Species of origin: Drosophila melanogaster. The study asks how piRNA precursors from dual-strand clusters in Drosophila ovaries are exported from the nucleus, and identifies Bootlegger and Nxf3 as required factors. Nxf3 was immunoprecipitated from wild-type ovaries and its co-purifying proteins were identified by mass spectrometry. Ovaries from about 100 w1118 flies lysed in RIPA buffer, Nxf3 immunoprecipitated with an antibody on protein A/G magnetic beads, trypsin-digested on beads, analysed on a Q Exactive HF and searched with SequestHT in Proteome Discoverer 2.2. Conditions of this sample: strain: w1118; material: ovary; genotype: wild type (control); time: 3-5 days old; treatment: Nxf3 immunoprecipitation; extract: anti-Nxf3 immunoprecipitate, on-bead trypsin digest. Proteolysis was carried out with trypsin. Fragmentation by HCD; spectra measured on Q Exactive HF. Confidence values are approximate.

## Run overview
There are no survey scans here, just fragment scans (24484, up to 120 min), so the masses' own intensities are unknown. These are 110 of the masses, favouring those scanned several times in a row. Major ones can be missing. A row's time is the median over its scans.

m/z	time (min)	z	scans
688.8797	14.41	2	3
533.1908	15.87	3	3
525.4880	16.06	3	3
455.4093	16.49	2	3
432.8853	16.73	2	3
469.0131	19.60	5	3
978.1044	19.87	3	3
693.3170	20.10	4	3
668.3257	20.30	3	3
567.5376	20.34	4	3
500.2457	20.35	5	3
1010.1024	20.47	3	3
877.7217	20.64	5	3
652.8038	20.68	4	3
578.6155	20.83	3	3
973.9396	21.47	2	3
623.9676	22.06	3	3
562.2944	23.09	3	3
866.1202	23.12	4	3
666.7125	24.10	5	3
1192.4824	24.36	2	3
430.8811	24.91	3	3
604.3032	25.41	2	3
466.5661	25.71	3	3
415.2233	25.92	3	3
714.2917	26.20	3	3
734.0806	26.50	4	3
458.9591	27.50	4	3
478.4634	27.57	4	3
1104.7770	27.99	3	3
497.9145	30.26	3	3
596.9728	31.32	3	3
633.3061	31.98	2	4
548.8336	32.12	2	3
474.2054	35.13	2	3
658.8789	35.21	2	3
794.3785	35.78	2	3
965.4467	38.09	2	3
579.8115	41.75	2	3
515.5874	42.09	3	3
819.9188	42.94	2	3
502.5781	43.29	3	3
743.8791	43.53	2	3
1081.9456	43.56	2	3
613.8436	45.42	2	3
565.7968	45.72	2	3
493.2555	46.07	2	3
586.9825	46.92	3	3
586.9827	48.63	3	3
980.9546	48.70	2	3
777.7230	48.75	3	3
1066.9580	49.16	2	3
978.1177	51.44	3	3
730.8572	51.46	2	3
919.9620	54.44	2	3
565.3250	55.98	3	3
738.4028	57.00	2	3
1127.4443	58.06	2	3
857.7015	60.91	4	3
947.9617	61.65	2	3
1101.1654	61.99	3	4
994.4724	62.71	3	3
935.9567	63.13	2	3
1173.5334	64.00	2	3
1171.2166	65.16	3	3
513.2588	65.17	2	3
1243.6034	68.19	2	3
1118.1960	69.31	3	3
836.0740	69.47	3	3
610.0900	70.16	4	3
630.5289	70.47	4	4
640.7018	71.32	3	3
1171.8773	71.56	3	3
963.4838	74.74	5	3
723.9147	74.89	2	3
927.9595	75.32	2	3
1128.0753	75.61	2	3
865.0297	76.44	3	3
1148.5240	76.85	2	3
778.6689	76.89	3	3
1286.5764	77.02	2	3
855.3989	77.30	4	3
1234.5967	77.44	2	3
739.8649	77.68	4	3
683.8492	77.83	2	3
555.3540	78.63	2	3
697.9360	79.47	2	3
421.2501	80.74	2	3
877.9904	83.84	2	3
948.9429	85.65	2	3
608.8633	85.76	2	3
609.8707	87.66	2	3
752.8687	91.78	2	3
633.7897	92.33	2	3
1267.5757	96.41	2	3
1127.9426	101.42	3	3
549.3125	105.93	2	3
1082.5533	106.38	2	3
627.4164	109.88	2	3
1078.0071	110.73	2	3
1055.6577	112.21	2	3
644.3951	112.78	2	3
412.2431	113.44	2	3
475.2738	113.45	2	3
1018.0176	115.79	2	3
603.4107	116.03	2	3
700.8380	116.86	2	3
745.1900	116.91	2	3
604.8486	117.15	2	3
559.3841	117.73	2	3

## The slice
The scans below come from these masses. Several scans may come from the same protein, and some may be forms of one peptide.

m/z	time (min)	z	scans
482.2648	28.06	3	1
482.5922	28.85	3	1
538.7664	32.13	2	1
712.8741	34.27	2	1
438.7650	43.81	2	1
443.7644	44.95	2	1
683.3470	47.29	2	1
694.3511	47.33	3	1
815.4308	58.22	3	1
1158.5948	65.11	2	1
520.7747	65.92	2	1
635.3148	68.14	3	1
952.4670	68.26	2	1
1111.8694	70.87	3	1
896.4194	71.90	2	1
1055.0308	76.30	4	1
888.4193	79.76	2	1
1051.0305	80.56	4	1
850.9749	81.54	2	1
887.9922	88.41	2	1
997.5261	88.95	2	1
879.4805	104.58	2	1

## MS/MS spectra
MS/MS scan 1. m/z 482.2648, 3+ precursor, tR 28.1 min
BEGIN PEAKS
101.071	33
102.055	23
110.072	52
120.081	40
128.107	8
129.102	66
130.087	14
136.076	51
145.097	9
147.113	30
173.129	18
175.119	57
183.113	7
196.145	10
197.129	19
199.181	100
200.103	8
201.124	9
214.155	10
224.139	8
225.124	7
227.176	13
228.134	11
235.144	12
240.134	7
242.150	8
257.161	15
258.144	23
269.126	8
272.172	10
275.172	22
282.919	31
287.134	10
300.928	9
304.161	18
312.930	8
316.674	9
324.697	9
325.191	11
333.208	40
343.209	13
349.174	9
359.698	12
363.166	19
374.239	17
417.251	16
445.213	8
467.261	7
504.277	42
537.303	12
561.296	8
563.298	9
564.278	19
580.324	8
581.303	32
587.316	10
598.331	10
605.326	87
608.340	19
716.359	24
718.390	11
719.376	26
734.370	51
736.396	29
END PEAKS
Peptide: QLKNNLETSIER
Reliability: 99%
From: Boundary element associated factor (BEAF-32, Q94513)
Fragment ions: a1 (101.071), immonium E (102.055), y1 (175.119), a2 (214.155), b2-H2O (224.139), b2-NH3 (225.124), b2 (242.150), y2-NH3 (287.134), y2 (304.161), b4-NH3 (467.261), y4 (504.277), b5-H2O (580.324), b5-NH3 (581.303), y5-H2O (587.316), b5 (598.331), y5 (605.326), y6-H2O (716.359), y6 (734.370)

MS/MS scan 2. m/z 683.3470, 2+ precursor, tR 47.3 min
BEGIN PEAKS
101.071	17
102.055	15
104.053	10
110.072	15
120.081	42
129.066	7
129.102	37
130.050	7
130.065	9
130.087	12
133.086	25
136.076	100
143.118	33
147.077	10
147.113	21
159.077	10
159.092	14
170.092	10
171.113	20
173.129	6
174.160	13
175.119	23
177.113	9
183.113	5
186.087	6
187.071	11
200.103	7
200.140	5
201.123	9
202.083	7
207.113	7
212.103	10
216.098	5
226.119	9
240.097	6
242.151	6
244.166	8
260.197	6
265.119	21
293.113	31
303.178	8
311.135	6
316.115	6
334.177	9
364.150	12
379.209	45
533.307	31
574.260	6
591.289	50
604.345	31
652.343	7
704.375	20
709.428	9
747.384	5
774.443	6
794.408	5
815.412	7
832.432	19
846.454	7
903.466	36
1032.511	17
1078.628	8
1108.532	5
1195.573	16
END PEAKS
Peptide: AVYEAQLPDGFR
Reliability: 99%
From: RE02759p (CG8243, Q8SWV3)
Fragment ions: immonium Q (101.071), immonium E (102.055), immonium F (120.081), immonium Y (136.076), a2 (143.118), b2 (171.113), y1 (175.119), internal AQ (200.103), internal QL (242.151), internal YE-CO (265.119), internal YE (293.113), b3 (334.177), internal YEA (364.150), y3 (379.209), y5-NH3 (574.260), y5 (591.289), y6 (704.375), y7-NH3 (815.412), y7 (832.432), y8 (903.466), y9 (1032.511), y10 (1195.573)

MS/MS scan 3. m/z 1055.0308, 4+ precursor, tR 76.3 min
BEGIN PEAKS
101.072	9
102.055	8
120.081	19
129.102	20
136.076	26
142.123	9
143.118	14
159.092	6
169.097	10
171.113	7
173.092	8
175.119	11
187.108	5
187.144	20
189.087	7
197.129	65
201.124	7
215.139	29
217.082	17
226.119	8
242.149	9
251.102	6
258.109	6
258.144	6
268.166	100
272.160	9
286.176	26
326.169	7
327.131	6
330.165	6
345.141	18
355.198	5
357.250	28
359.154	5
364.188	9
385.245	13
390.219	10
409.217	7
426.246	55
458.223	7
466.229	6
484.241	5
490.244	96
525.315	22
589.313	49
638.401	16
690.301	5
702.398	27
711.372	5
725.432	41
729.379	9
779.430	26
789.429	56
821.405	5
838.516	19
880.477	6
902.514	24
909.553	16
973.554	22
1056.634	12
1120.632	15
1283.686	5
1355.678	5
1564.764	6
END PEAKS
Peptide: LTAVSEQLSYIIQQNHEELTKDDDYYFALSLVPAM[+15.9949]R
Reliability: 90%
From: Boundary element associated factor (BEAF-32, Q94513)
Fragment ions: immonium Q (101.072), immonium E (102.055), immonium F (120.081), immonium Y (136.076), internal AV-CO (143.118), internal PA (169.097), internal AV (171.113), internal TA (173.092), y1 (175.119), internal VS (187.108), a2 (187.144), internal SE-CO (189.087), b2-H2O (197.129), internal LS (201.124), b2 (215.139), internal SE (217.082), internal QL (242.149), internal SY (251.102), internal EQ (258.109), internal AVS (258.144), b3-H2O (268.166), internal TAV (272.160), b3 (286.176), internal YY (327.131), internal SEQ (345.141), a4 (357.250), internal KDD (359.154), internal LSY (364.188), b4 (385.245), y4-CH4SO (426.246), internal SEQL (458.223), y4 (490.244), y5-CH4SO (525.315), y5 (589.313), y6-CH4SO (638.401), y6 (702.398), b7-H2O (711.372), y7-CH4SO (725.432), b7 (729.379), y7 (789.429), y8-CH4SO (838.516), y8 (902.514), y9-CH4SO (909.553), y9 (973.554), y11 (1283.686)

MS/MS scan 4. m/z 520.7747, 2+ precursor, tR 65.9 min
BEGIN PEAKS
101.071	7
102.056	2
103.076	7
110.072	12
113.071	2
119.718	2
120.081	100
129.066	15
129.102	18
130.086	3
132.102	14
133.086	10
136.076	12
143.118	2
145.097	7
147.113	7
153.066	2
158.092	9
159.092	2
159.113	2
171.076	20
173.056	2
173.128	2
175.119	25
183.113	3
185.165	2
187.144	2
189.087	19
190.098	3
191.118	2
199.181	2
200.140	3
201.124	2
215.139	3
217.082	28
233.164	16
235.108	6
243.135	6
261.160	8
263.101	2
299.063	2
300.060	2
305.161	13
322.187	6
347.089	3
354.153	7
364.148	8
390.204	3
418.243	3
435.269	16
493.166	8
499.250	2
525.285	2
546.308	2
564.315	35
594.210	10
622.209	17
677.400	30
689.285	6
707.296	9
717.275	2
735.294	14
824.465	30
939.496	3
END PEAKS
Peptide: TDFLEIFR
Reliability: 99%
From: RanBP21 (Ranbp21, Q9BP41)
Fragment ions: immonium E (102.056), immonium F (120.081), y1-NH3 (158.092), y1 (175.119), a2 (189.087), internal LE-CO (215.139), b2 (217.082), internal FL-CO (233.164), internal DF-CO (235.108), internal LE (243.135), internal FL (261.160), internal DF (263.101), y2-NH3 (305.161), y2 (322.187), b3 (364.148), internal FLE (390.204), y3-NH3 (418.243), y3 (435.269), y4-H2O (546.308), y4 (564.315), y5 (677.400), y6 (824.465), y7 (939.496)

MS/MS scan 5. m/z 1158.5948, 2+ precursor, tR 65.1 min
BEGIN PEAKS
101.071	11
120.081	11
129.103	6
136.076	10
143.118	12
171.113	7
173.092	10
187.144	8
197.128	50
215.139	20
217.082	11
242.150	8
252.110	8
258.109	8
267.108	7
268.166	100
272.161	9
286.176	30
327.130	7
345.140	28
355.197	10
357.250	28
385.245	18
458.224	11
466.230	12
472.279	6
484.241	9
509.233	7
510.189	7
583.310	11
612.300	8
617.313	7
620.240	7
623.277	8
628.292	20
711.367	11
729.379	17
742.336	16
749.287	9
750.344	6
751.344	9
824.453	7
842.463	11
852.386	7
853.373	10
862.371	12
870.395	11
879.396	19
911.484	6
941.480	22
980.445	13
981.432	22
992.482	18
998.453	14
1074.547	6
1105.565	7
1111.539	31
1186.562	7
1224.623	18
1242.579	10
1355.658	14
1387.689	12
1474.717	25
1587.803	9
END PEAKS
Compared with scan 3, the neutral mass is about 1900.92 Da lighter. Shared peaks include scan 3's b2, b3, b4 and b7.
Peptide: LTAVSEQLSYIIQQNHEELT
Reliability: 99%
From: Boundary element associated factor (BEAF-32, Q94513)
Fragment ions: immonium Q (101.071), immonium Y (136.076), internal AV-CO (143.118), internal AV (171.113), internal TA (173.092), a2 (187.144), b2-H2O (197.128), b2 (215.139), internal SE (217.082), internal QL (242.150), internal NH (252.110), internal EQ (258.109), internal HE (267.108), b3-H2O (268.166), internal TAV (272.161), b3 (286.176), internal SEQ-H2O (327.130), internal SEQ (345.140), a4 (357.250), b4 (385.245), internal SEQL (458.224), b5 (472.279), internal HEEL (509.233), b6-H2O (583.310), y5 (628.292), b7-H2O (711.367), b7 (729.379), y6 (742.336), b8-H2O (824.453), b8 (842.463), y7-H2O (852.386), y7-NH3 (853.373), y7 (870.395), b9-H2O (911.484), y8-H2O (980.445), y8-NH3 (981.432), y8 (998.453), b10-H2O (1074.547), y9 (1111.539), y10 (1224.623), y11 (1387.689), y12 (1474.717), y13 (1587.803)

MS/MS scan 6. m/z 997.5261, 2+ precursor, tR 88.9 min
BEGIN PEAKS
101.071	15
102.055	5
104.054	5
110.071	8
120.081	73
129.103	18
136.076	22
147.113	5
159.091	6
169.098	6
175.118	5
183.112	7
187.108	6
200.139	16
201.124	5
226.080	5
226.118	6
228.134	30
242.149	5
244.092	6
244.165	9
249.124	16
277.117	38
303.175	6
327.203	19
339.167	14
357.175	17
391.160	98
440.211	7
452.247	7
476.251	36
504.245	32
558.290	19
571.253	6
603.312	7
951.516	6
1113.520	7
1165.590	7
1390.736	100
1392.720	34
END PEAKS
Peptide: FENLVPQDVMNLFSVLK selected as M+1
Reliability: 80%
From: LD30416p (l(2)05287, Q95RG7), if the peptide is right
Fragment ions: immonium Q (101.071), immonium E (102.055), immonium M (104.054), immonium F (120.081), y1-H2O (129.103), y1 (147.113), internal SV-H2O (169.098), internal SV (187.108), internal NL-CO (200.139), internal EN-H2O (226.080), internal PQ (226.118), internal NL (228.134), internal EN (244.092), a2 (249.124), b2 (277.117), internal NLV (327.203), internal ENL-H2O (339.167), internal ENL (357.175), b3 (391.160), internal VPQD (440.211), a4 (476.251), b4 (504.245), internal PQDVM (571.253), b5 (603.312), y12 (1390.736)

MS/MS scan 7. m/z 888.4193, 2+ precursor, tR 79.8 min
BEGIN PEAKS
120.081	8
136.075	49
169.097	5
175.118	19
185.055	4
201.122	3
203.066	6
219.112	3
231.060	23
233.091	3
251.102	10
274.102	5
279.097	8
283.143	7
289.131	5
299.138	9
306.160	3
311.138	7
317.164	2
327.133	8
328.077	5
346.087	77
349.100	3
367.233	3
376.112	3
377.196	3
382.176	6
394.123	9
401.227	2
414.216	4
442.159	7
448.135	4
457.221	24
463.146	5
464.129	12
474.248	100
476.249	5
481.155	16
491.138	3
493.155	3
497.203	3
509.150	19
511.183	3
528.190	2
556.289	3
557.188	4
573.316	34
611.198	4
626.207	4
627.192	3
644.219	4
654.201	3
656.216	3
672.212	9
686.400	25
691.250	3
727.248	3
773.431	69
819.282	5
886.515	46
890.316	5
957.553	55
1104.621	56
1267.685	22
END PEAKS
Peptide: DDDYYFALSLVPAMR
Reliability: 99%
From: Boundary element associated factor (BEAF-32, Q94513)
Fragment ions: immonium F (120.081), immonium Y (136.075), internal PA (169.097), y1 (175.118), internal LS (201.122), a2 (203.066), internal FA (219.112), b2 (231.060), internal DY-CO (251.102), internal DY (279.097), internal YF-CO (283.143), y2-NH3 (289.131), internal YY-CO (299.138), y2 (306.160), internal YF (311.138), internal YY (327.133), b3-H2O (328.077), b3 (346.087), y3 (377.196), internal YFA (382.176), internal DDY (394.123), internal DYY (442.159), y4-NH3 (457.221), y4 (474.248), a4 (481.155), b4-H2O (491.138), b4 (509.150), y5-NH3 (556.289), internal DDYY (557.188), y5 (573.316), a5 (644.219), b5-H2O (654.201), b5 (672.212), y6 (686.400), y7 (773.431), b6 (819.282), y8 (886.515), b7 (890.316), y9 (957.553), y10 (1104.621), y11 (1267.685)

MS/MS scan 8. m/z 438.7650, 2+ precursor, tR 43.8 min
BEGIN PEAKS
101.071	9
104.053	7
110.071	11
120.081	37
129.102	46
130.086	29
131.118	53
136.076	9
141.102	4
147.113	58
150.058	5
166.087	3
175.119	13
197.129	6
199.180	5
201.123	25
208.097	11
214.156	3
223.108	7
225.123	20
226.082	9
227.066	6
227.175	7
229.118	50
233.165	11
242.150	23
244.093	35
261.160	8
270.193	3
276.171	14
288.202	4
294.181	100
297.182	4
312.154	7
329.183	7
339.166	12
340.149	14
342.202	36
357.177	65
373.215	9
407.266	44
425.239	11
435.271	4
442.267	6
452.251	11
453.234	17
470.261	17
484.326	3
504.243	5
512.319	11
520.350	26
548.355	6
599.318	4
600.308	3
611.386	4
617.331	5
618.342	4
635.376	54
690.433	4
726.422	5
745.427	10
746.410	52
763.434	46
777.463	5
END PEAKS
Peptide: IQDILFK
Reliability: 99%
From: Boundary element associated factor (BEAF-32, Q94513)
Fragment ions: immonium Q (101.071), immonium F (120.081), y1-H2O (129.102), y1-NH3 (130.086), y1 (147.113), internal IL-CO (199.180), internal DI-CO (201.123), a2 (214.156), b2-NH3 (225.123), internal IL (227.175), internal DI (229.118), internal LF-CO (233.165), b2 (242.150), internal QD (244.093), internal LF (261.160), y2-H2O (276.171), y2 (294.181), a3 (329.183), b3-H2O (339.166), b3-NH3 (340.149), internal DIL (342.202), b3 (357.177), y6-H2O 2+ (373.215), y3 (407.266), a4 (442.267), b4-H2O (452.251), b4-NH3 (453.234), b4 (470.261), y4 (520.350), y5 (635.376), y6-H2O (745.427), y6-NH3 (746.410), y6 (763.434)

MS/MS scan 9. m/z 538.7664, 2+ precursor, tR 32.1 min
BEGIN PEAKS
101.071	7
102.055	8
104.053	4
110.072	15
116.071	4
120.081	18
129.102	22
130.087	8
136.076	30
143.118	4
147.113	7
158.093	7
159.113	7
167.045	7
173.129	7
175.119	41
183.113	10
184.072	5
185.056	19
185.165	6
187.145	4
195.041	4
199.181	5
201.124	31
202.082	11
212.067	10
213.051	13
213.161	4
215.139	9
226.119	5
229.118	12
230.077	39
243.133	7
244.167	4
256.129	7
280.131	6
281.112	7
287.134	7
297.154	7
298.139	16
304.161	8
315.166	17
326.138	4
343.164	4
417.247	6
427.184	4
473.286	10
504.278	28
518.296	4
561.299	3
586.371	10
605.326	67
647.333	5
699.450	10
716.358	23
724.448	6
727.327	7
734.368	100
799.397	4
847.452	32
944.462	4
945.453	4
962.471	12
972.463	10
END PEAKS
Against scan 1, this peptide measures about 368.25 Da lighter. Shared peaks include scan 1's y1, y2, y4, y5 and y6. Shifted by that mass: that scan's b5 to 230.077 (b2 here).
Peptide: NN[+0.9840]LETSIER
Reliability: 70%
Alternative assignments: N[+0.9840]NLETSIER, probability 30%
Localization is not certain.
From: Boundary element associated factor (BEAF-32, Q94513)
Fragment ions (best match): immonium E (102.055), y1-NH3 (158.093), internal SI-CO (173.129), y1 (175.119), internal SI-H2O (183.113), internal SI (201.124), a2 (202.082), b2-H2O (212.067), b2-NH3 (213.051), internal LE-CO (215.139), internal N[+0.9840]L (229.118), b2 (230.077), internal LE (243.133), y2-NH3 (287.134), y2 (304.161), a3 (315.166), b3-NH3 (326.138), b3 (343.164), y3 (417.247), y4 (504.278), y5 (605.326), y6-H2O (716.358), y6 (734.368), y7 (847.452), y8-H2O (944.462), y8-NH3 (945.453), y8 (962.471)

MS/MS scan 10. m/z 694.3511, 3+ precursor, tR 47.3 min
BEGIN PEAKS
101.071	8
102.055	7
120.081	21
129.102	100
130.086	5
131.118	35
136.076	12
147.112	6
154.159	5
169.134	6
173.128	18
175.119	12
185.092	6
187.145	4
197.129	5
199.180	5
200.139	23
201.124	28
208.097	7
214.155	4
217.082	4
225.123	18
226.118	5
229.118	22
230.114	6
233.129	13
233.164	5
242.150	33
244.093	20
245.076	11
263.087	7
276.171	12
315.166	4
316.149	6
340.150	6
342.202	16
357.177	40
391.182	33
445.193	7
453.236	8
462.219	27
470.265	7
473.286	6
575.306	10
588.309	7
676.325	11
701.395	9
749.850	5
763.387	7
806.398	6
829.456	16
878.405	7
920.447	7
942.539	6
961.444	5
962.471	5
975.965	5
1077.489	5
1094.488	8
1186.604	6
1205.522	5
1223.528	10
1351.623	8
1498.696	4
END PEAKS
Relative to scan 8, the neutral mass is about 1204.52 Da heavier. The peaks in common include that scan's b2, b3 and b4. Moved by the same mass: scan 8's y1 to 1351.623 (y12 here), y2 to 1498.696 (y13 here).
Peptide: IQDILFKESEDSTLAKDE
Reliability: 99%
From: Boundary element associated factor (BEAF-32, Q94513)
Fragment ions: immonium Q (101.071), immonium E (102.055), immonium F (120.081), internal AK (200.139), internal DI-CO (201.124), a2 (214.155), internal ES (217.082), b2-NH3 (225.123), internal DI (229.118), b2 (242.150), internal QD (244.093), y2-H2O (245.076), y2 (263.087), internal FK (276.171), internal AKD (315.166), b3-NH3 (340.150), internal DIL (342.202), b3 (357.177), y3 (391.182), y4-NH3 (445.193), b4-NH3 (453.236), y4 (462.219), b4 (470.265), y5 (575.306), y13 2+ (749.850), y7 (763.387), y14 2+ (806.398), y8 (878.405), y16 2+ (920.447), y17-NH3 2+ (975.965), y10 (1094.488), b10-NH3 (1186.604), y11-H2O (1205.522), y11 (1223.528), y12 (1351.623), y13 (1498.696)

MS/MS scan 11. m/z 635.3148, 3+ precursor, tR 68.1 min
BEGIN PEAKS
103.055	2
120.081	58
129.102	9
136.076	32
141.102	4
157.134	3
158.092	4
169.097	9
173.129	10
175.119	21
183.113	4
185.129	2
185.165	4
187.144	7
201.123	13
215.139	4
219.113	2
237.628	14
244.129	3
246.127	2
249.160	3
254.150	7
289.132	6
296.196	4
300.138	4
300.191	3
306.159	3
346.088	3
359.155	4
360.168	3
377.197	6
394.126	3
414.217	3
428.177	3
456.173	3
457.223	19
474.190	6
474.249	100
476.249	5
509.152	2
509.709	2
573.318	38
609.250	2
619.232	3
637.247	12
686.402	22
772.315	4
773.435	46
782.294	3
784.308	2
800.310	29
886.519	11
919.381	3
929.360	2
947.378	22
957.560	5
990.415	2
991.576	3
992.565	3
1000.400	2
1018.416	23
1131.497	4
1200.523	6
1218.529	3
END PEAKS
Relative to scan 7, the neutral mass is about 128.10 Da heavier. Recurring here: scan 7's y2, y3, y4, y5, y6, y7, y8 and y9. Shifted by that mass: that scan's b2 to 359.155 (b3 here), b4 to 637.247 (b5 here), b5 to 800.310 (b6 here), b6 to 947.378 (b7 here), b7 to 1018.416 (b8 here).
Peptide: KDDDYYFALSLVPAMR
Reliability: 99%
From: Boundary element associated factor (BEAF-32, Q94513)
Fragment ions: immonium F (120.081), immonium Y (136.076), internal PA-CO (141.102), internal AL-CO (157.134), y1-NH3 (158.092), internal PA (169.097), internal LS-CO (173.129), y1 (175.119), internal LS-H2O (183.113), internal AL (185.129), internal LS (201.123), internal FA (219.113), y4 2+ (237.628), b2 (244.129), y2-NH3 (289.132), internal PAM (300.138), internal SLV (300.191), y2 (306.159), internal DDD (346.088), b3 (359.155), y3-NH3 (360.168), y3 (377.197), internal DDY (394.126), b4-H2O (456.173), y4-NH3 (457.223), y4 (474.249), internal DDDY (509.152), b8 2+ (509.709), y5 (573.318), a5 (609.250), b5-H2O (619.232), b5 (637.247), y6 (686.402), a6 (772.315), y7 (773.435), b6-H2O (782.294), b6 (800.310), y8 (886.519), a7 (919.381), b7-H2O (929.360), b7 (947.378), y9 (957.560), a8 (990.415), b8-H2O (1000.400), b8 (1018.416), b9 (1131.497), b10-H2O (1200.523), b10 (1218.529)

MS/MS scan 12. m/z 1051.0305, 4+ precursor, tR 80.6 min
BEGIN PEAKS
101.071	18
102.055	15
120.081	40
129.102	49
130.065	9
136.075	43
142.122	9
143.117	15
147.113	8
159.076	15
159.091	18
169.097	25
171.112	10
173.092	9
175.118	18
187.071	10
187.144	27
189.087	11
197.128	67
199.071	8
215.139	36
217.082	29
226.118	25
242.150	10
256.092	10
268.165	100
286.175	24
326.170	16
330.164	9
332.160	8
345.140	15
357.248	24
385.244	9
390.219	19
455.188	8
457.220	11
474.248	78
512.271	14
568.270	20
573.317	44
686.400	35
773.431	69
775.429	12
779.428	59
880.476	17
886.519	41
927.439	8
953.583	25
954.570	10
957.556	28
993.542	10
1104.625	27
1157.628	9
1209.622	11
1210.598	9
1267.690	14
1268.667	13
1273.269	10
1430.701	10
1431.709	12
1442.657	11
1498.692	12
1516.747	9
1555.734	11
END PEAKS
Compared with scan 3, this peptide measures about 16.00 Da lighter. Shared peaks include scan 3's b2, b3, b4 and y1. Shifted by that mass: scan 3's y4 to 474.248, y5 to 573.317, y6 to 686.400, y7 to 773.431, y8 to 886.519.
Peptide: LTAVSEQLSYIIQQNHEELTKDDDYYFALSLVPAMR
Reliability: 90%
From: Boundary element associated factor (BEAF-32, Q94513)
Fragment ions: immonium Q (101.071), immonium E (102.055), immonium F (120.081), immonium Y (136.075), internal AV-CO (143.117), internal PA (169.097), internal AV (171.112), internal TA (173.092), y1 (175.118), a2 (187.144), internal SE-CO (189.087), b2-H2O (197.128), internal SE-H2O (199.071), b2 (215.139), internal SE (217.082), internal QL (242.150), b3-H2O (268.165), b3 (286.175), internal SEQ (345.140), a4 (357.248), b4 (385.244), y4-NH3 (457.220), y4 (474.248), y5 (573.317), y6 (686.400), y7 (773.431), y8 (886.519), y9 (957.556), y10 (1104.625), y11 (1267.690)

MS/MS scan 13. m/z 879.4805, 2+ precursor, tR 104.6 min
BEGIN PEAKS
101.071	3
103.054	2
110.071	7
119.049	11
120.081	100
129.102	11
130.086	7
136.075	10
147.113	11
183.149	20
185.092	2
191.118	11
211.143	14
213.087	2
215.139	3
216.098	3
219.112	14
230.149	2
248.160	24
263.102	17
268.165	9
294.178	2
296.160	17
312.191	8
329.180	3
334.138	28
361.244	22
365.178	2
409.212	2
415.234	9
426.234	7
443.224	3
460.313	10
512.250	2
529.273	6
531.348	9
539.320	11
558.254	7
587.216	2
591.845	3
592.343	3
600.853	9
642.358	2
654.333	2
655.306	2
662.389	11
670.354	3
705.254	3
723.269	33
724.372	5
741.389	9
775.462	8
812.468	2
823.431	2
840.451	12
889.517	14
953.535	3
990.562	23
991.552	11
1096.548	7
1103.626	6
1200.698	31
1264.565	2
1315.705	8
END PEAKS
Peptide: [-17.0265]-QLAFDPLTNLMAVITK
Reliability: 99%
From: LD30416p (l(2)05287, Q95RG7)
Fragment ions: immonium Q (101.071), immonium F (120.081), y1-H2O (129.102), y1-NH3 (130.086), y1 (147.113), internal PL-CO (183.149), internal DP-CO (185.092), internal AF-CO (191.118), internal PL (211.143), internal DP (213.087), internal LT (215.139), internal TN (216.098), internal AF (219.112), y2-H2O (230.149), y2 (248.160), internal FD (263.102), a3 (268.165), internal PLT-H2O (294.178), b3 (296.160), internal PLT (312.191), internal LTN (329.180), internal AFD (334.138), y3 (361.244), a4 (415.234), internal PLTN (426.234), b4 (443.224), y4 (460.313), y5 (531.348), internal PLTNL (539.320), b5 (558.254), y11-H2O 2+ (591.845), y11-NH3 2+ (592.343), y11 2+ (600.853), b6 (655.306), y6 (662.389), internal PLTNLM (670.354), y8 (889.517), y9 (990.562), y11 (1200.698)

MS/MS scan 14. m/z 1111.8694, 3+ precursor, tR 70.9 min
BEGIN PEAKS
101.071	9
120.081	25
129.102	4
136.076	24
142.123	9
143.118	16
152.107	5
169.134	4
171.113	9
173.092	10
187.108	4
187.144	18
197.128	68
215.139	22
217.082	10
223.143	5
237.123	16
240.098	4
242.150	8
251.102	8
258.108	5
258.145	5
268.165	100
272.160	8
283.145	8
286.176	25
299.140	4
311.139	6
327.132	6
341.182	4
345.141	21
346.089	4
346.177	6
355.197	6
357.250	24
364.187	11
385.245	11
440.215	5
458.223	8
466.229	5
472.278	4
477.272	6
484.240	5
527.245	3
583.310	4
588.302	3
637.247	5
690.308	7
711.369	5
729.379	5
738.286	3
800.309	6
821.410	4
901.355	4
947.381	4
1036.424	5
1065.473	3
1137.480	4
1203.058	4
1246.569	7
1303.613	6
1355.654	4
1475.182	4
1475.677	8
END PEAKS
Relative to scan 12, this peptide measures about 867.51 Da lighter. Recurring here: that scan's b2, b3 and b4. Shifted by that mass: scan 12's y10 to 237.123 (y2 here).
Peptide: LTAVSEQLSYIIQQNHEELTKDDDYYFA
Reliability: 90%
From: Boundary element associated factor (BEAF-32, Q94513)
Fragment ions: immonium Q (101.071), immonium F (120.081), immonium Y (136.076), internal AV-CO (143.118), internal AV (171.113), internal TA (173.092), internal VS (187.108), a2 (187.144), b2-H2O (197.128), b2 (215.139), internal SE (217.082), y2 (237.123), internal EQ-H2O (240.098), internal QL (242.150), internal SY (251.102), internal EQ (258.108), internal AVS (258.145), b3-H2O (268.165), internal TAV (272.160), internal YF-CO (283.145), b3 (286.176), internal YY-CO (299.140), internal YF (311.139), internal YY (327.132), internal SEQ (345.141), internal DDD (346.089), internal LSY-H2O (346.177), a4 (357.250), internal LSY (364.187), b4 (385.245), internal SEQL (458.223), b5 (472.278), internal LSYI (477.272), b6-H2O (583.310), y11 2+ (690.308), b7-H2O (711.369), b7 (729.379), y8 (1036.424), y9 (1137.480), y19 2+ (1203.058), y20 2+ (1246.569), y24 2+ (1475.182), y24 2+ M+1 (1475.677)

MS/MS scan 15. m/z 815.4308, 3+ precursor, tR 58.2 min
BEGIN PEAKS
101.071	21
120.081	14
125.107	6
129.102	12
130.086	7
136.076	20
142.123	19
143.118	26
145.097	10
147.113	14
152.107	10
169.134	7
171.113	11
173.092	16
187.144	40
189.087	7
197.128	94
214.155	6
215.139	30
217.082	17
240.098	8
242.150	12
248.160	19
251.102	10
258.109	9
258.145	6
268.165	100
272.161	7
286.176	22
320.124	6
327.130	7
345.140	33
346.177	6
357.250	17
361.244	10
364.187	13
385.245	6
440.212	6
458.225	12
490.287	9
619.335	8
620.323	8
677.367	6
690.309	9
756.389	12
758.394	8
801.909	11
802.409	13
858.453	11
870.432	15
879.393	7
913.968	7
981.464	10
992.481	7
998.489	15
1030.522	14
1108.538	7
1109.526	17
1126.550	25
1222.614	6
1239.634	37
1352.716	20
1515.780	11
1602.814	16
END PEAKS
Against scan 5, the neutral mass is about 128.10 Da heavier. Recurring here: that scan's b2, b3 and b4. Moved by the same mass: scan 5's y5 to 756.389 (y6 here), y6 to 870.432 (y7 here), y7 to 998.489 (y8 here), y8 to 1126.550 (y9 here), y9 to 1239.634 (y10 here).
Peptide: LTAVSEQLSYIIQQNHEELTK
Reliability: 99%
From: Boundary element associated factor (BEAF-32, Q94513)
Fragment ions: immonium Q (101.071), y1-H2O (129.102), y1-NH3 (130.086), immonium Y (136.076), internal AV-CO (143.118), internal TA-CO (145.097), y1 (147.113), internal AV (171.113), internal TA (173.092), a2 (187.144), internal SE-CO (189.087), b2-H2O (197.128), internal QL-CO (214.155), b2 (215.139), internal SE (217.082), internal EQ-H2O (240.098), internal QL (242.150), y2 (248.160), internal SY (251.102), internal EQ (258.109), internal AVS (258.145), b3-H2O (268.165), internal TAV (272.161), b3 (286.176), internal SEQ-H2O (327.130), internal SEQ (345.140), internal LSY-H2O (346.177), a4 (357.250), y3 (361.244), internal LSY (364.187), b4 (385.245), internal SEQL (458.225), y4 (490.287), y5 (619.335), y10 2+ (620.323), y6 (756.389), y12 2+ (758.394), y13 2+ (801.909), y13 2+ M+1 (802.409), y14 2+ (858.453), y7 (870.432), y15-NH3 2+ (913.968), y8-NH3 (981.464), y8 (998.489), y17 2+ (1030.522), y9-H2O (1108.538), y9-NH3 (1109.526), y9 (1126.550), y10-NH3 (1222.614), y10 (1239.634), y11 (1352.716), y12 (1515.780), y13 (1602.814)

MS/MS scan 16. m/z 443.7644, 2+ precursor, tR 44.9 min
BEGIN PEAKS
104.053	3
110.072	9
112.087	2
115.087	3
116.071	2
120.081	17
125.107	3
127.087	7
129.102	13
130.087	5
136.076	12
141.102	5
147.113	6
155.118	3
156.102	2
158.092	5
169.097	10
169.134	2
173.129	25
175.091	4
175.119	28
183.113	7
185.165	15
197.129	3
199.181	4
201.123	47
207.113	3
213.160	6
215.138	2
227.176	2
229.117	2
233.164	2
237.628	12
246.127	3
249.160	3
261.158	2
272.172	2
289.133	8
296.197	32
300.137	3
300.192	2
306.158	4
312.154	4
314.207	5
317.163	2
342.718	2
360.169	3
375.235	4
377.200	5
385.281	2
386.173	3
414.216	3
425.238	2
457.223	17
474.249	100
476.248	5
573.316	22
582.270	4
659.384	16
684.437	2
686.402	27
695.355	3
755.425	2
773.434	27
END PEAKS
Relative to scan 7, this peptide measures about 889.31 Da lighter. The peaks in common include that scan's y1, y2, y3, y4, y5, y6 and y7.
Peptide: LSLVPAMR
Reliability: 99%
From: Boundary element associated factor (BEAF-32, Q94513)
Fragment ions: immonium M (104.053), immonium R-NH3 (112.087), internal PA-CO (141.102), y1-NH3 (158.092), internal PA (169.097), internal VP-CO (169.134), a2 (173.129), y1 (175.119), b2-H2O (183.113), internal LV-CO (185.165), internal VP (197.129), b2 (201.123), internal LV (213.160), y4-NH3 2+ (229.117), y4 2+ (237.628), y2-NH3 (289.133), b3-H2O (296.197), internal PAM (300.137), internal SLV (300.192), y2 (306.158), b3 (314.207), y3-NH3 (360.169), y3 (377.200), y4-NH3 (457.223), y4 (474.249), y5 (573.316), y6 (686.402), y7-H2O (755.425), y7 (773.434)

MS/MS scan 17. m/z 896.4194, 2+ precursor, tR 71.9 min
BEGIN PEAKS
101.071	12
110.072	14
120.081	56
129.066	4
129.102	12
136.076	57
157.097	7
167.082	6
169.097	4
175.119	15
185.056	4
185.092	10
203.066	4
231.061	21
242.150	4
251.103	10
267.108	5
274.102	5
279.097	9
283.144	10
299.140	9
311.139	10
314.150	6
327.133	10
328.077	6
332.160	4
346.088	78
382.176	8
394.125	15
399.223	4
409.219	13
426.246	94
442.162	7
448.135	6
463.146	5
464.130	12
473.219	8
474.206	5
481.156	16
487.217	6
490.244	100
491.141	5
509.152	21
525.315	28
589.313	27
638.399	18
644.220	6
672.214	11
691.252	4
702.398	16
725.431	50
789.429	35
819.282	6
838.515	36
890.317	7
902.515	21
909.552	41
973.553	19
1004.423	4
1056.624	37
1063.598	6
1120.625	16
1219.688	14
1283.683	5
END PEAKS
Relative to scan 7, the neutral mass is about 16.00 Da heavier. Shared peaks include scan 7's b2, b3, b4, b5, b6, b7 and y1. Shifted by that mass: that scan's y4 to 490.244, y5 to 589.313, y6 to 702.398, y7 to 789.429, y8 to 902.515.
Peptide: DDDYYFALSLVPAM[+15.9949]R
Reliability: 99%
From: Boundary element associated factor (BEAF-32, Q94513)
Fragment ions: immonium F (120.081), immonium Y (136.076), internal PA (169.097), y1 (175.119), a2 (203.066), b2 (231.061), internal DY-CO (251.103), internal DY (279.097), internal YF-CO (283.144), internal YY-CO (299.140), internal YF (311.139), internal YY (327.133), b3-H2O (328.077), b3 (346.088), internal YFA (382.176), internal DDY (394.125), y4-CH4SO (426.246), internal DYY (442.162), y4-NH3 (473.219), internal YYF (474.206), a4 (481.156), y4 (490.244), b4-H2O (491.141), b4 (509.152), y5-CH4SO (525.315), y5 (589.313), y6-CH4SO (638.399), a5 (644.220), b5 (672.214), y6 (702.398), y7-CH4SO (725.431), y7 (789.429), b6 (819.282), y8-CH4SO (838.515), b7 (890.317), y8 (902.515), y9-CH4SO (909.552), y9 (973.553), y10-CH4SO (1056.624), y10 (1120.625), y11-CH4SO (1219.688), y11 (1283.683)

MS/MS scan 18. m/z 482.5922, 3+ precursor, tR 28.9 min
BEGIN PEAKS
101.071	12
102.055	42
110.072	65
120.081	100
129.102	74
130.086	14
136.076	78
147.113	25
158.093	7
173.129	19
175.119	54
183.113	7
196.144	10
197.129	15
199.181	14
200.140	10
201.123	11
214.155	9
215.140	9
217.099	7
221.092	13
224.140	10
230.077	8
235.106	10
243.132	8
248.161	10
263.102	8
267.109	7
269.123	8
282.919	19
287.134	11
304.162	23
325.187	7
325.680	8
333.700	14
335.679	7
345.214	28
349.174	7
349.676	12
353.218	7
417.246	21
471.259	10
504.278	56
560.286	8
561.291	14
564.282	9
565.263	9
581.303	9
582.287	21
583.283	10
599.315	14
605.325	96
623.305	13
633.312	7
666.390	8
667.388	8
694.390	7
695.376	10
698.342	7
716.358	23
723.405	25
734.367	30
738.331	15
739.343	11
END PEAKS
Peptide: QLKNN[+0.9840]LETSIER
Reliability: 45%
Alternative assignments: QLKN[+0.9840]NLETSIER, probability 45%; Q[+0.9840]LKNNLETSIER, probability 5%
Localization is not certain.
From: Boundary element associated factor (BEAF-32, Q94513)
Fragment ions (best match): a1 (101.071), immonium E (102.055), y1-NH3 (158.093), y1 (175.119), a2 (214.155), b2-H2O (224.140), y2-NH3 (287.134), y2 (304.162), b3-NH3 (353.218), y3 (417.246), internal LKNN[+0.9840] (471.259), y4 (504.278), b5-H2O (581.303), b5-NH3 (582.287), b5 (599.315), y5 (605.325), b6-H2O (694.390), b6-NH3 (695.376), y6-H2O (716.358), y6 (734.367)

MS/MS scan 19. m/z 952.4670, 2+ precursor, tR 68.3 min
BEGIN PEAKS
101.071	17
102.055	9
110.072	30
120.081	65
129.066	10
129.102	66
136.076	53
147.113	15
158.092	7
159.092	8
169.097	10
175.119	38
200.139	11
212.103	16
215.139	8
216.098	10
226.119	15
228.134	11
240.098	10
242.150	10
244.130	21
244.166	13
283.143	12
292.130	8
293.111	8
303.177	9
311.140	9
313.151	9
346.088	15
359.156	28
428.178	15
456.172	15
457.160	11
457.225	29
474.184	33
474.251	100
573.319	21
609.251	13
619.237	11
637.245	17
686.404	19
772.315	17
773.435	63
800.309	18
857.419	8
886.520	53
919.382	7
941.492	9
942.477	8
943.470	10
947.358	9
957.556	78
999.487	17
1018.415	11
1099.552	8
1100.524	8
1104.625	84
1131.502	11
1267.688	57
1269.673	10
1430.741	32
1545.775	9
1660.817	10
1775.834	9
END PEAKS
The same neutral mass as scan 11, at another charge and at about the same time. Shared peaks include scan 11's b9, y1, y4, y5, y6, y7, y8 and y9.
Peptide: KDDDYYFALSLVPAMR
Reliability: 99%
From: Boundary element associated factor (BEAF-32, Q94513)
Fragment ions: immonium F (120.081), immonium Y (136.076), y1-NH3 (158.092), internal PA (169.097), y1 (175.119), b2-H2O (226.119), b2 (244.130), internal YF-CO (283.143), internal YF (311.140), internal DDD (346.088), b3 (359.156), b4-H2O (456.172), b4-NH3 (457.160), y4-NH3 (457.225), b4 (474.184), y4 (474.251), y5 (573.319), a5 (609.251), b5-H2O (619.237), b5 (637.245), y6 (686.404), a6 (772.315), y7 (773.435), b6 (800.309), y8 (886.520), precursor-H2O 2+ (943.470), y9 (957.556), b8 (1018.415), y10 (1104.625), b9 (1131.502), y11 (1267.688), y12 (1430.741), y13 (1545.775), y14 (1660.817), y15 (1775.834)

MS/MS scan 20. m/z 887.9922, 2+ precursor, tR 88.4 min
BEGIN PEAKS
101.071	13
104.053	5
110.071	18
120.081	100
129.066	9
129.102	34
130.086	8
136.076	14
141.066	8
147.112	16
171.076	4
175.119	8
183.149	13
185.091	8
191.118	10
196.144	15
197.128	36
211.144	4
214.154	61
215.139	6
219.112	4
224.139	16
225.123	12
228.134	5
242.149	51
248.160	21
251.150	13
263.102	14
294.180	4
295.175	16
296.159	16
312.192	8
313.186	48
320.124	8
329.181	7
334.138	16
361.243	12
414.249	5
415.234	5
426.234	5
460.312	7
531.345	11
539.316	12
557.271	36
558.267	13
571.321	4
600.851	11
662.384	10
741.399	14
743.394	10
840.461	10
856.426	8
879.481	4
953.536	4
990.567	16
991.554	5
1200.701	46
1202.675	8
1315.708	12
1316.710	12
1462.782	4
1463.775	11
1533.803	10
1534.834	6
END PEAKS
Against scan 13, the neutral mass is about 17.02 Da heavier. The peaks in common include that scan's y2, y3, y4, y5, y6, y9, y11 and y11 2+. Shifted by that mass: that scan's b3 to 313.186.
Peptide: QLAFDPLTNLMAVITK
Reliability: 99%
From: LD30416p (l(2)05287, Q95RG7)
Fragment ions: a1 (101.071), immonium M (104.053), immonium F (120.081), y1-H2O (129.102), y1-NH3 (130.086), y1 (147.112), internal PL-CO (183.149), internal AF-CO (191.118), internal LT-H2O (197.128), internal PL (211.144), a2 (214.154), internal LT (215.139), internal AF (219.112), b2-H2O (224.139), b2-NH3 (225.123), internal NL (228.134), b2 (242.149), y2 (248.160), internal FD (263.102), internal PLT-H2O (294.180), b3-H2O (295.175), b3-NH3 (296.159), internal PLT (312.192), b3 (313.186), internal LTN (329.181), internal AFD (334.138), y3 (361.243), internal LMAV (415.234), internal PLTN (426.234), y4 (460.312), y5 (531.345), internal PLTNL (539.316), b5-H2O (557.271), y11 2+ (600.851), y6 (662.384), precursor-NH3 2+ (879.481), y9 (990.567), y11 (1200.701), y12 (1315.708), y12 M+1 (1316.710), y13 (1462.782)

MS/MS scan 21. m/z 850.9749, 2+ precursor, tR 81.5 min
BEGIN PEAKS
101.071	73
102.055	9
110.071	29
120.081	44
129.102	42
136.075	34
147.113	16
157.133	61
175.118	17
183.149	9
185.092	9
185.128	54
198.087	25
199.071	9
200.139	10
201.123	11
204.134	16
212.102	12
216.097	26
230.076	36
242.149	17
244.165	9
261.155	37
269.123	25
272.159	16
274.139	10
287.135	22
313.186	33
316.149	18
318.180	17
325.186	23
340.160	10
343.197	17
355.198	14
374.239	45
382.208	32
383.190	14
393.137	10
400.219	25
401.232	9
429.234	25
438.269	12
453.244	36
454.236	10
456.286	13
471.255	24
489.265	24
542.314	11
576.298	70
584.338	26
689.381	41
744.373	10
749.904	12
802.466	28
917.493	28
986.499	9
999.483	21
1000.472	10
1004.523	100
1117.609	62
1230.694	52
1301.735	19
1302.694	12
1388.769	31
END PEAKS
Peptide: AIQSALLSDIISDLGGK
Reliability: 99%
From: RanBP21 (Ranbp21, Q9BP41)
Fragment ions: immonium Q (101.071), y1-H2O (129.102), y1 (147.113), a2 (157.133), b2 (185.128), internal QS-H2O (198.087), internal LS (201.123), y2 (204.134), internal QS (216.097), internal IQ (242.149), y3 (261.155), internal QSA-H2O (269.123), internal SAL (272.159), internal QSA (287.135), b3 (313.186), internal LSD (316.149), y4 (374.239), b4-H2O (382.208), b4-NH3 (383.190), b4 (400.219), internal LLSD (429.234), b5-H2O (453.244), b5 (471.255), y5 (489.265), y6 (576.298), b6 (584.338), y7 (689.381), y15-H2O 2+ (749.904), y8 (802.466), y9 (917.493), y10 (1004.523), y11 (1117.609), y12 (1230.694), y13 (1301.735), y14 (1388.769)

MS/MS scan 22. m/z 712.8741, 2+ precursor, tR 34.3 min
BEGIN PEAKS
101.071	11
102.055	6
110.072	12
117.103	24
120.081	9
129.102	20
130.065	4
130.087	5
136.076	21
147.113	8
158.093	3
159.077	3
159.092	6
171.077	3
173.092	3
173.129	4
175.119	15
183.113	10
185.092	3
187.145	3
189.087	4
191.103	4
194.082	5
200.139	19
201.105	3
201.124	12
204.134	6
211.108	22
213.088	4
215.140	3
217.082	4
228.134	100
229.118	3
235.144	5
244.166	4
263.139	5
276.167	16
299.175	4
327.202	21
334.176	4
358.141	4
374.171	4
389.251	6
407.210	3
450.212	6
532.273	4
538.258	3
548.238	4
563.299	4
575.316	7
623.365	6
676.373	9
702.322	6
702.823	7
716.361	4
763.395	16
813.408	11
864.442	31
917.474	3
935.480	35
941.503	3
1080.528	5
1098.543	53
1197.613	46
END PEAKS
Peptide: VQVYATSTGELTR
Reliability: 99%
From: LD30416p (l(2)05287, Q95RG7)
Fragment ions: immonium Q (101.071), immonium E (102.055), immonium Y (136.076), y1-NH3 (158.093), internal TG (159.077), internal TS-H2O (171.077), internal AT (173.092), y1 (175.119), internal LT-CO (187.145), internal TS (189.087), a2 (200.139), b2-NH3 (211.108), internal LT (215.140), b2 (228.134), internal VY-CO (235.144), internal VY (263.139), y2 (276.167), b3 (327.202), internal VYA (334.176), y3 (389.251), y5 (575.316), y7 (763.395), y8 (864.442), y9-H2O (917.474), y9 (935.480), y10-H2O (1080.528), y10 (1098.543), y11 (1197.613)

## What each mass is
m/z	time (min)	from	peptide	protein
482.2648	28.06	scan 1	QLKNNLETSIER	BEAF-32
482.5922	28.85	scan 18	QLKNN[+0.9840]LETSIER (site uncertain)	BEAF-32
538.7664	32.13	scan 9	NN[+0.9840]LETSIER (site uncertain)	BEAF-32
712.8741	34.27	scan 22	VQVYATSTGELTR	LD30416p (Q95RG7)
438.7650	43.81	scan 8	IQDILFK	BEAF-32
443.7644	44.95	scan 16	LSLVPAMR	BEAF-32
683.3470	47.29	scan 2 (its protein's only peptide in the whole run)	AVYEAQLPDGFR	RE02759p (Q8SWV3) (rests on one peptide)
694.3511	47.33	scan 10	IQDILFKESEDSTLAKDE	BEAF-32
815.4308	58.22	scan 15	LTAVSEQLSYIIQQNHEELTK	BEAF-32
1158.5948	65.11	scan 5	LTAVSEQLSYIIQQNHEELT	BEAF-32
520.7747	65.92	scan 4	TDFLEIFR	Ranbp21
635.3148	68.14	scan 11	KDDDYYFALSLVPAMR	BEAF-32
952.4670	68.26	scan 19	KDDDYYFALSLVPAMR	BEAF-32
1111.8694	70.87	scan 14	LTAVSEQLSYIIQQNHEELTKDDDYYFA	BEAF-32
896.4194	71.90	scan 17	DDDYYFALSLVPAM[+15.9949]R	BEAF-32
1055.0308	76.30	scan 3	LTAVSEQLSYIIQQNHEELTKDDDYYFALSLVPAM[+15.9949]R	BEAF-32
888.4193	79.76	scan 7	DDDYYFALSLVPAMR	BEAF-32
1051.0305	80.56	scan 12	LTAVSEQLSYIIQQNHEELTKDDDYYFALSLVPAMR	BEAF-32
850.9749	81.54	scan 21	AIQSALLSDIISDLGGK	Ranbp21
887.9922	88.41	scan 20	QLAFDPLTNLMAVITK	LD30416p (Q95RG7)
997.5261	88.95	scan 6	FENLVPQDVMNLFSVLK selected as M+1 (uncertain)	LD30416p (Q95RG7), if the peptide is right
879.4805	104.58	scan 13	[-17.0265]-QLAFDPLTNLMAVITK	LD30416p (Q95RG7)

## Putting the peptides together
- Scans 1, 3, 5, 7, 8, 9, 10, 11, 12, 14, 15, 16, 17, 18 and 19: 11 peptides of Boundary element associated factor (BEAF-32, Q94513). These scans cover residues 204-251 and 265-282 of its 282 residues.
- Scans 4 and 21: 2 peptides of RanBP21 (Ranbp21, Q9BP41). These scans cover residues 451-458 and 1031-1047 of its 1241 residues.
- Scans 13, 20 and 22: 2 peptides of LD30416p (l(2)05287, Q95RG7). These scans cover residues 41-53 and 810-825 of its 1071 residues. Scan 6 may belong here too.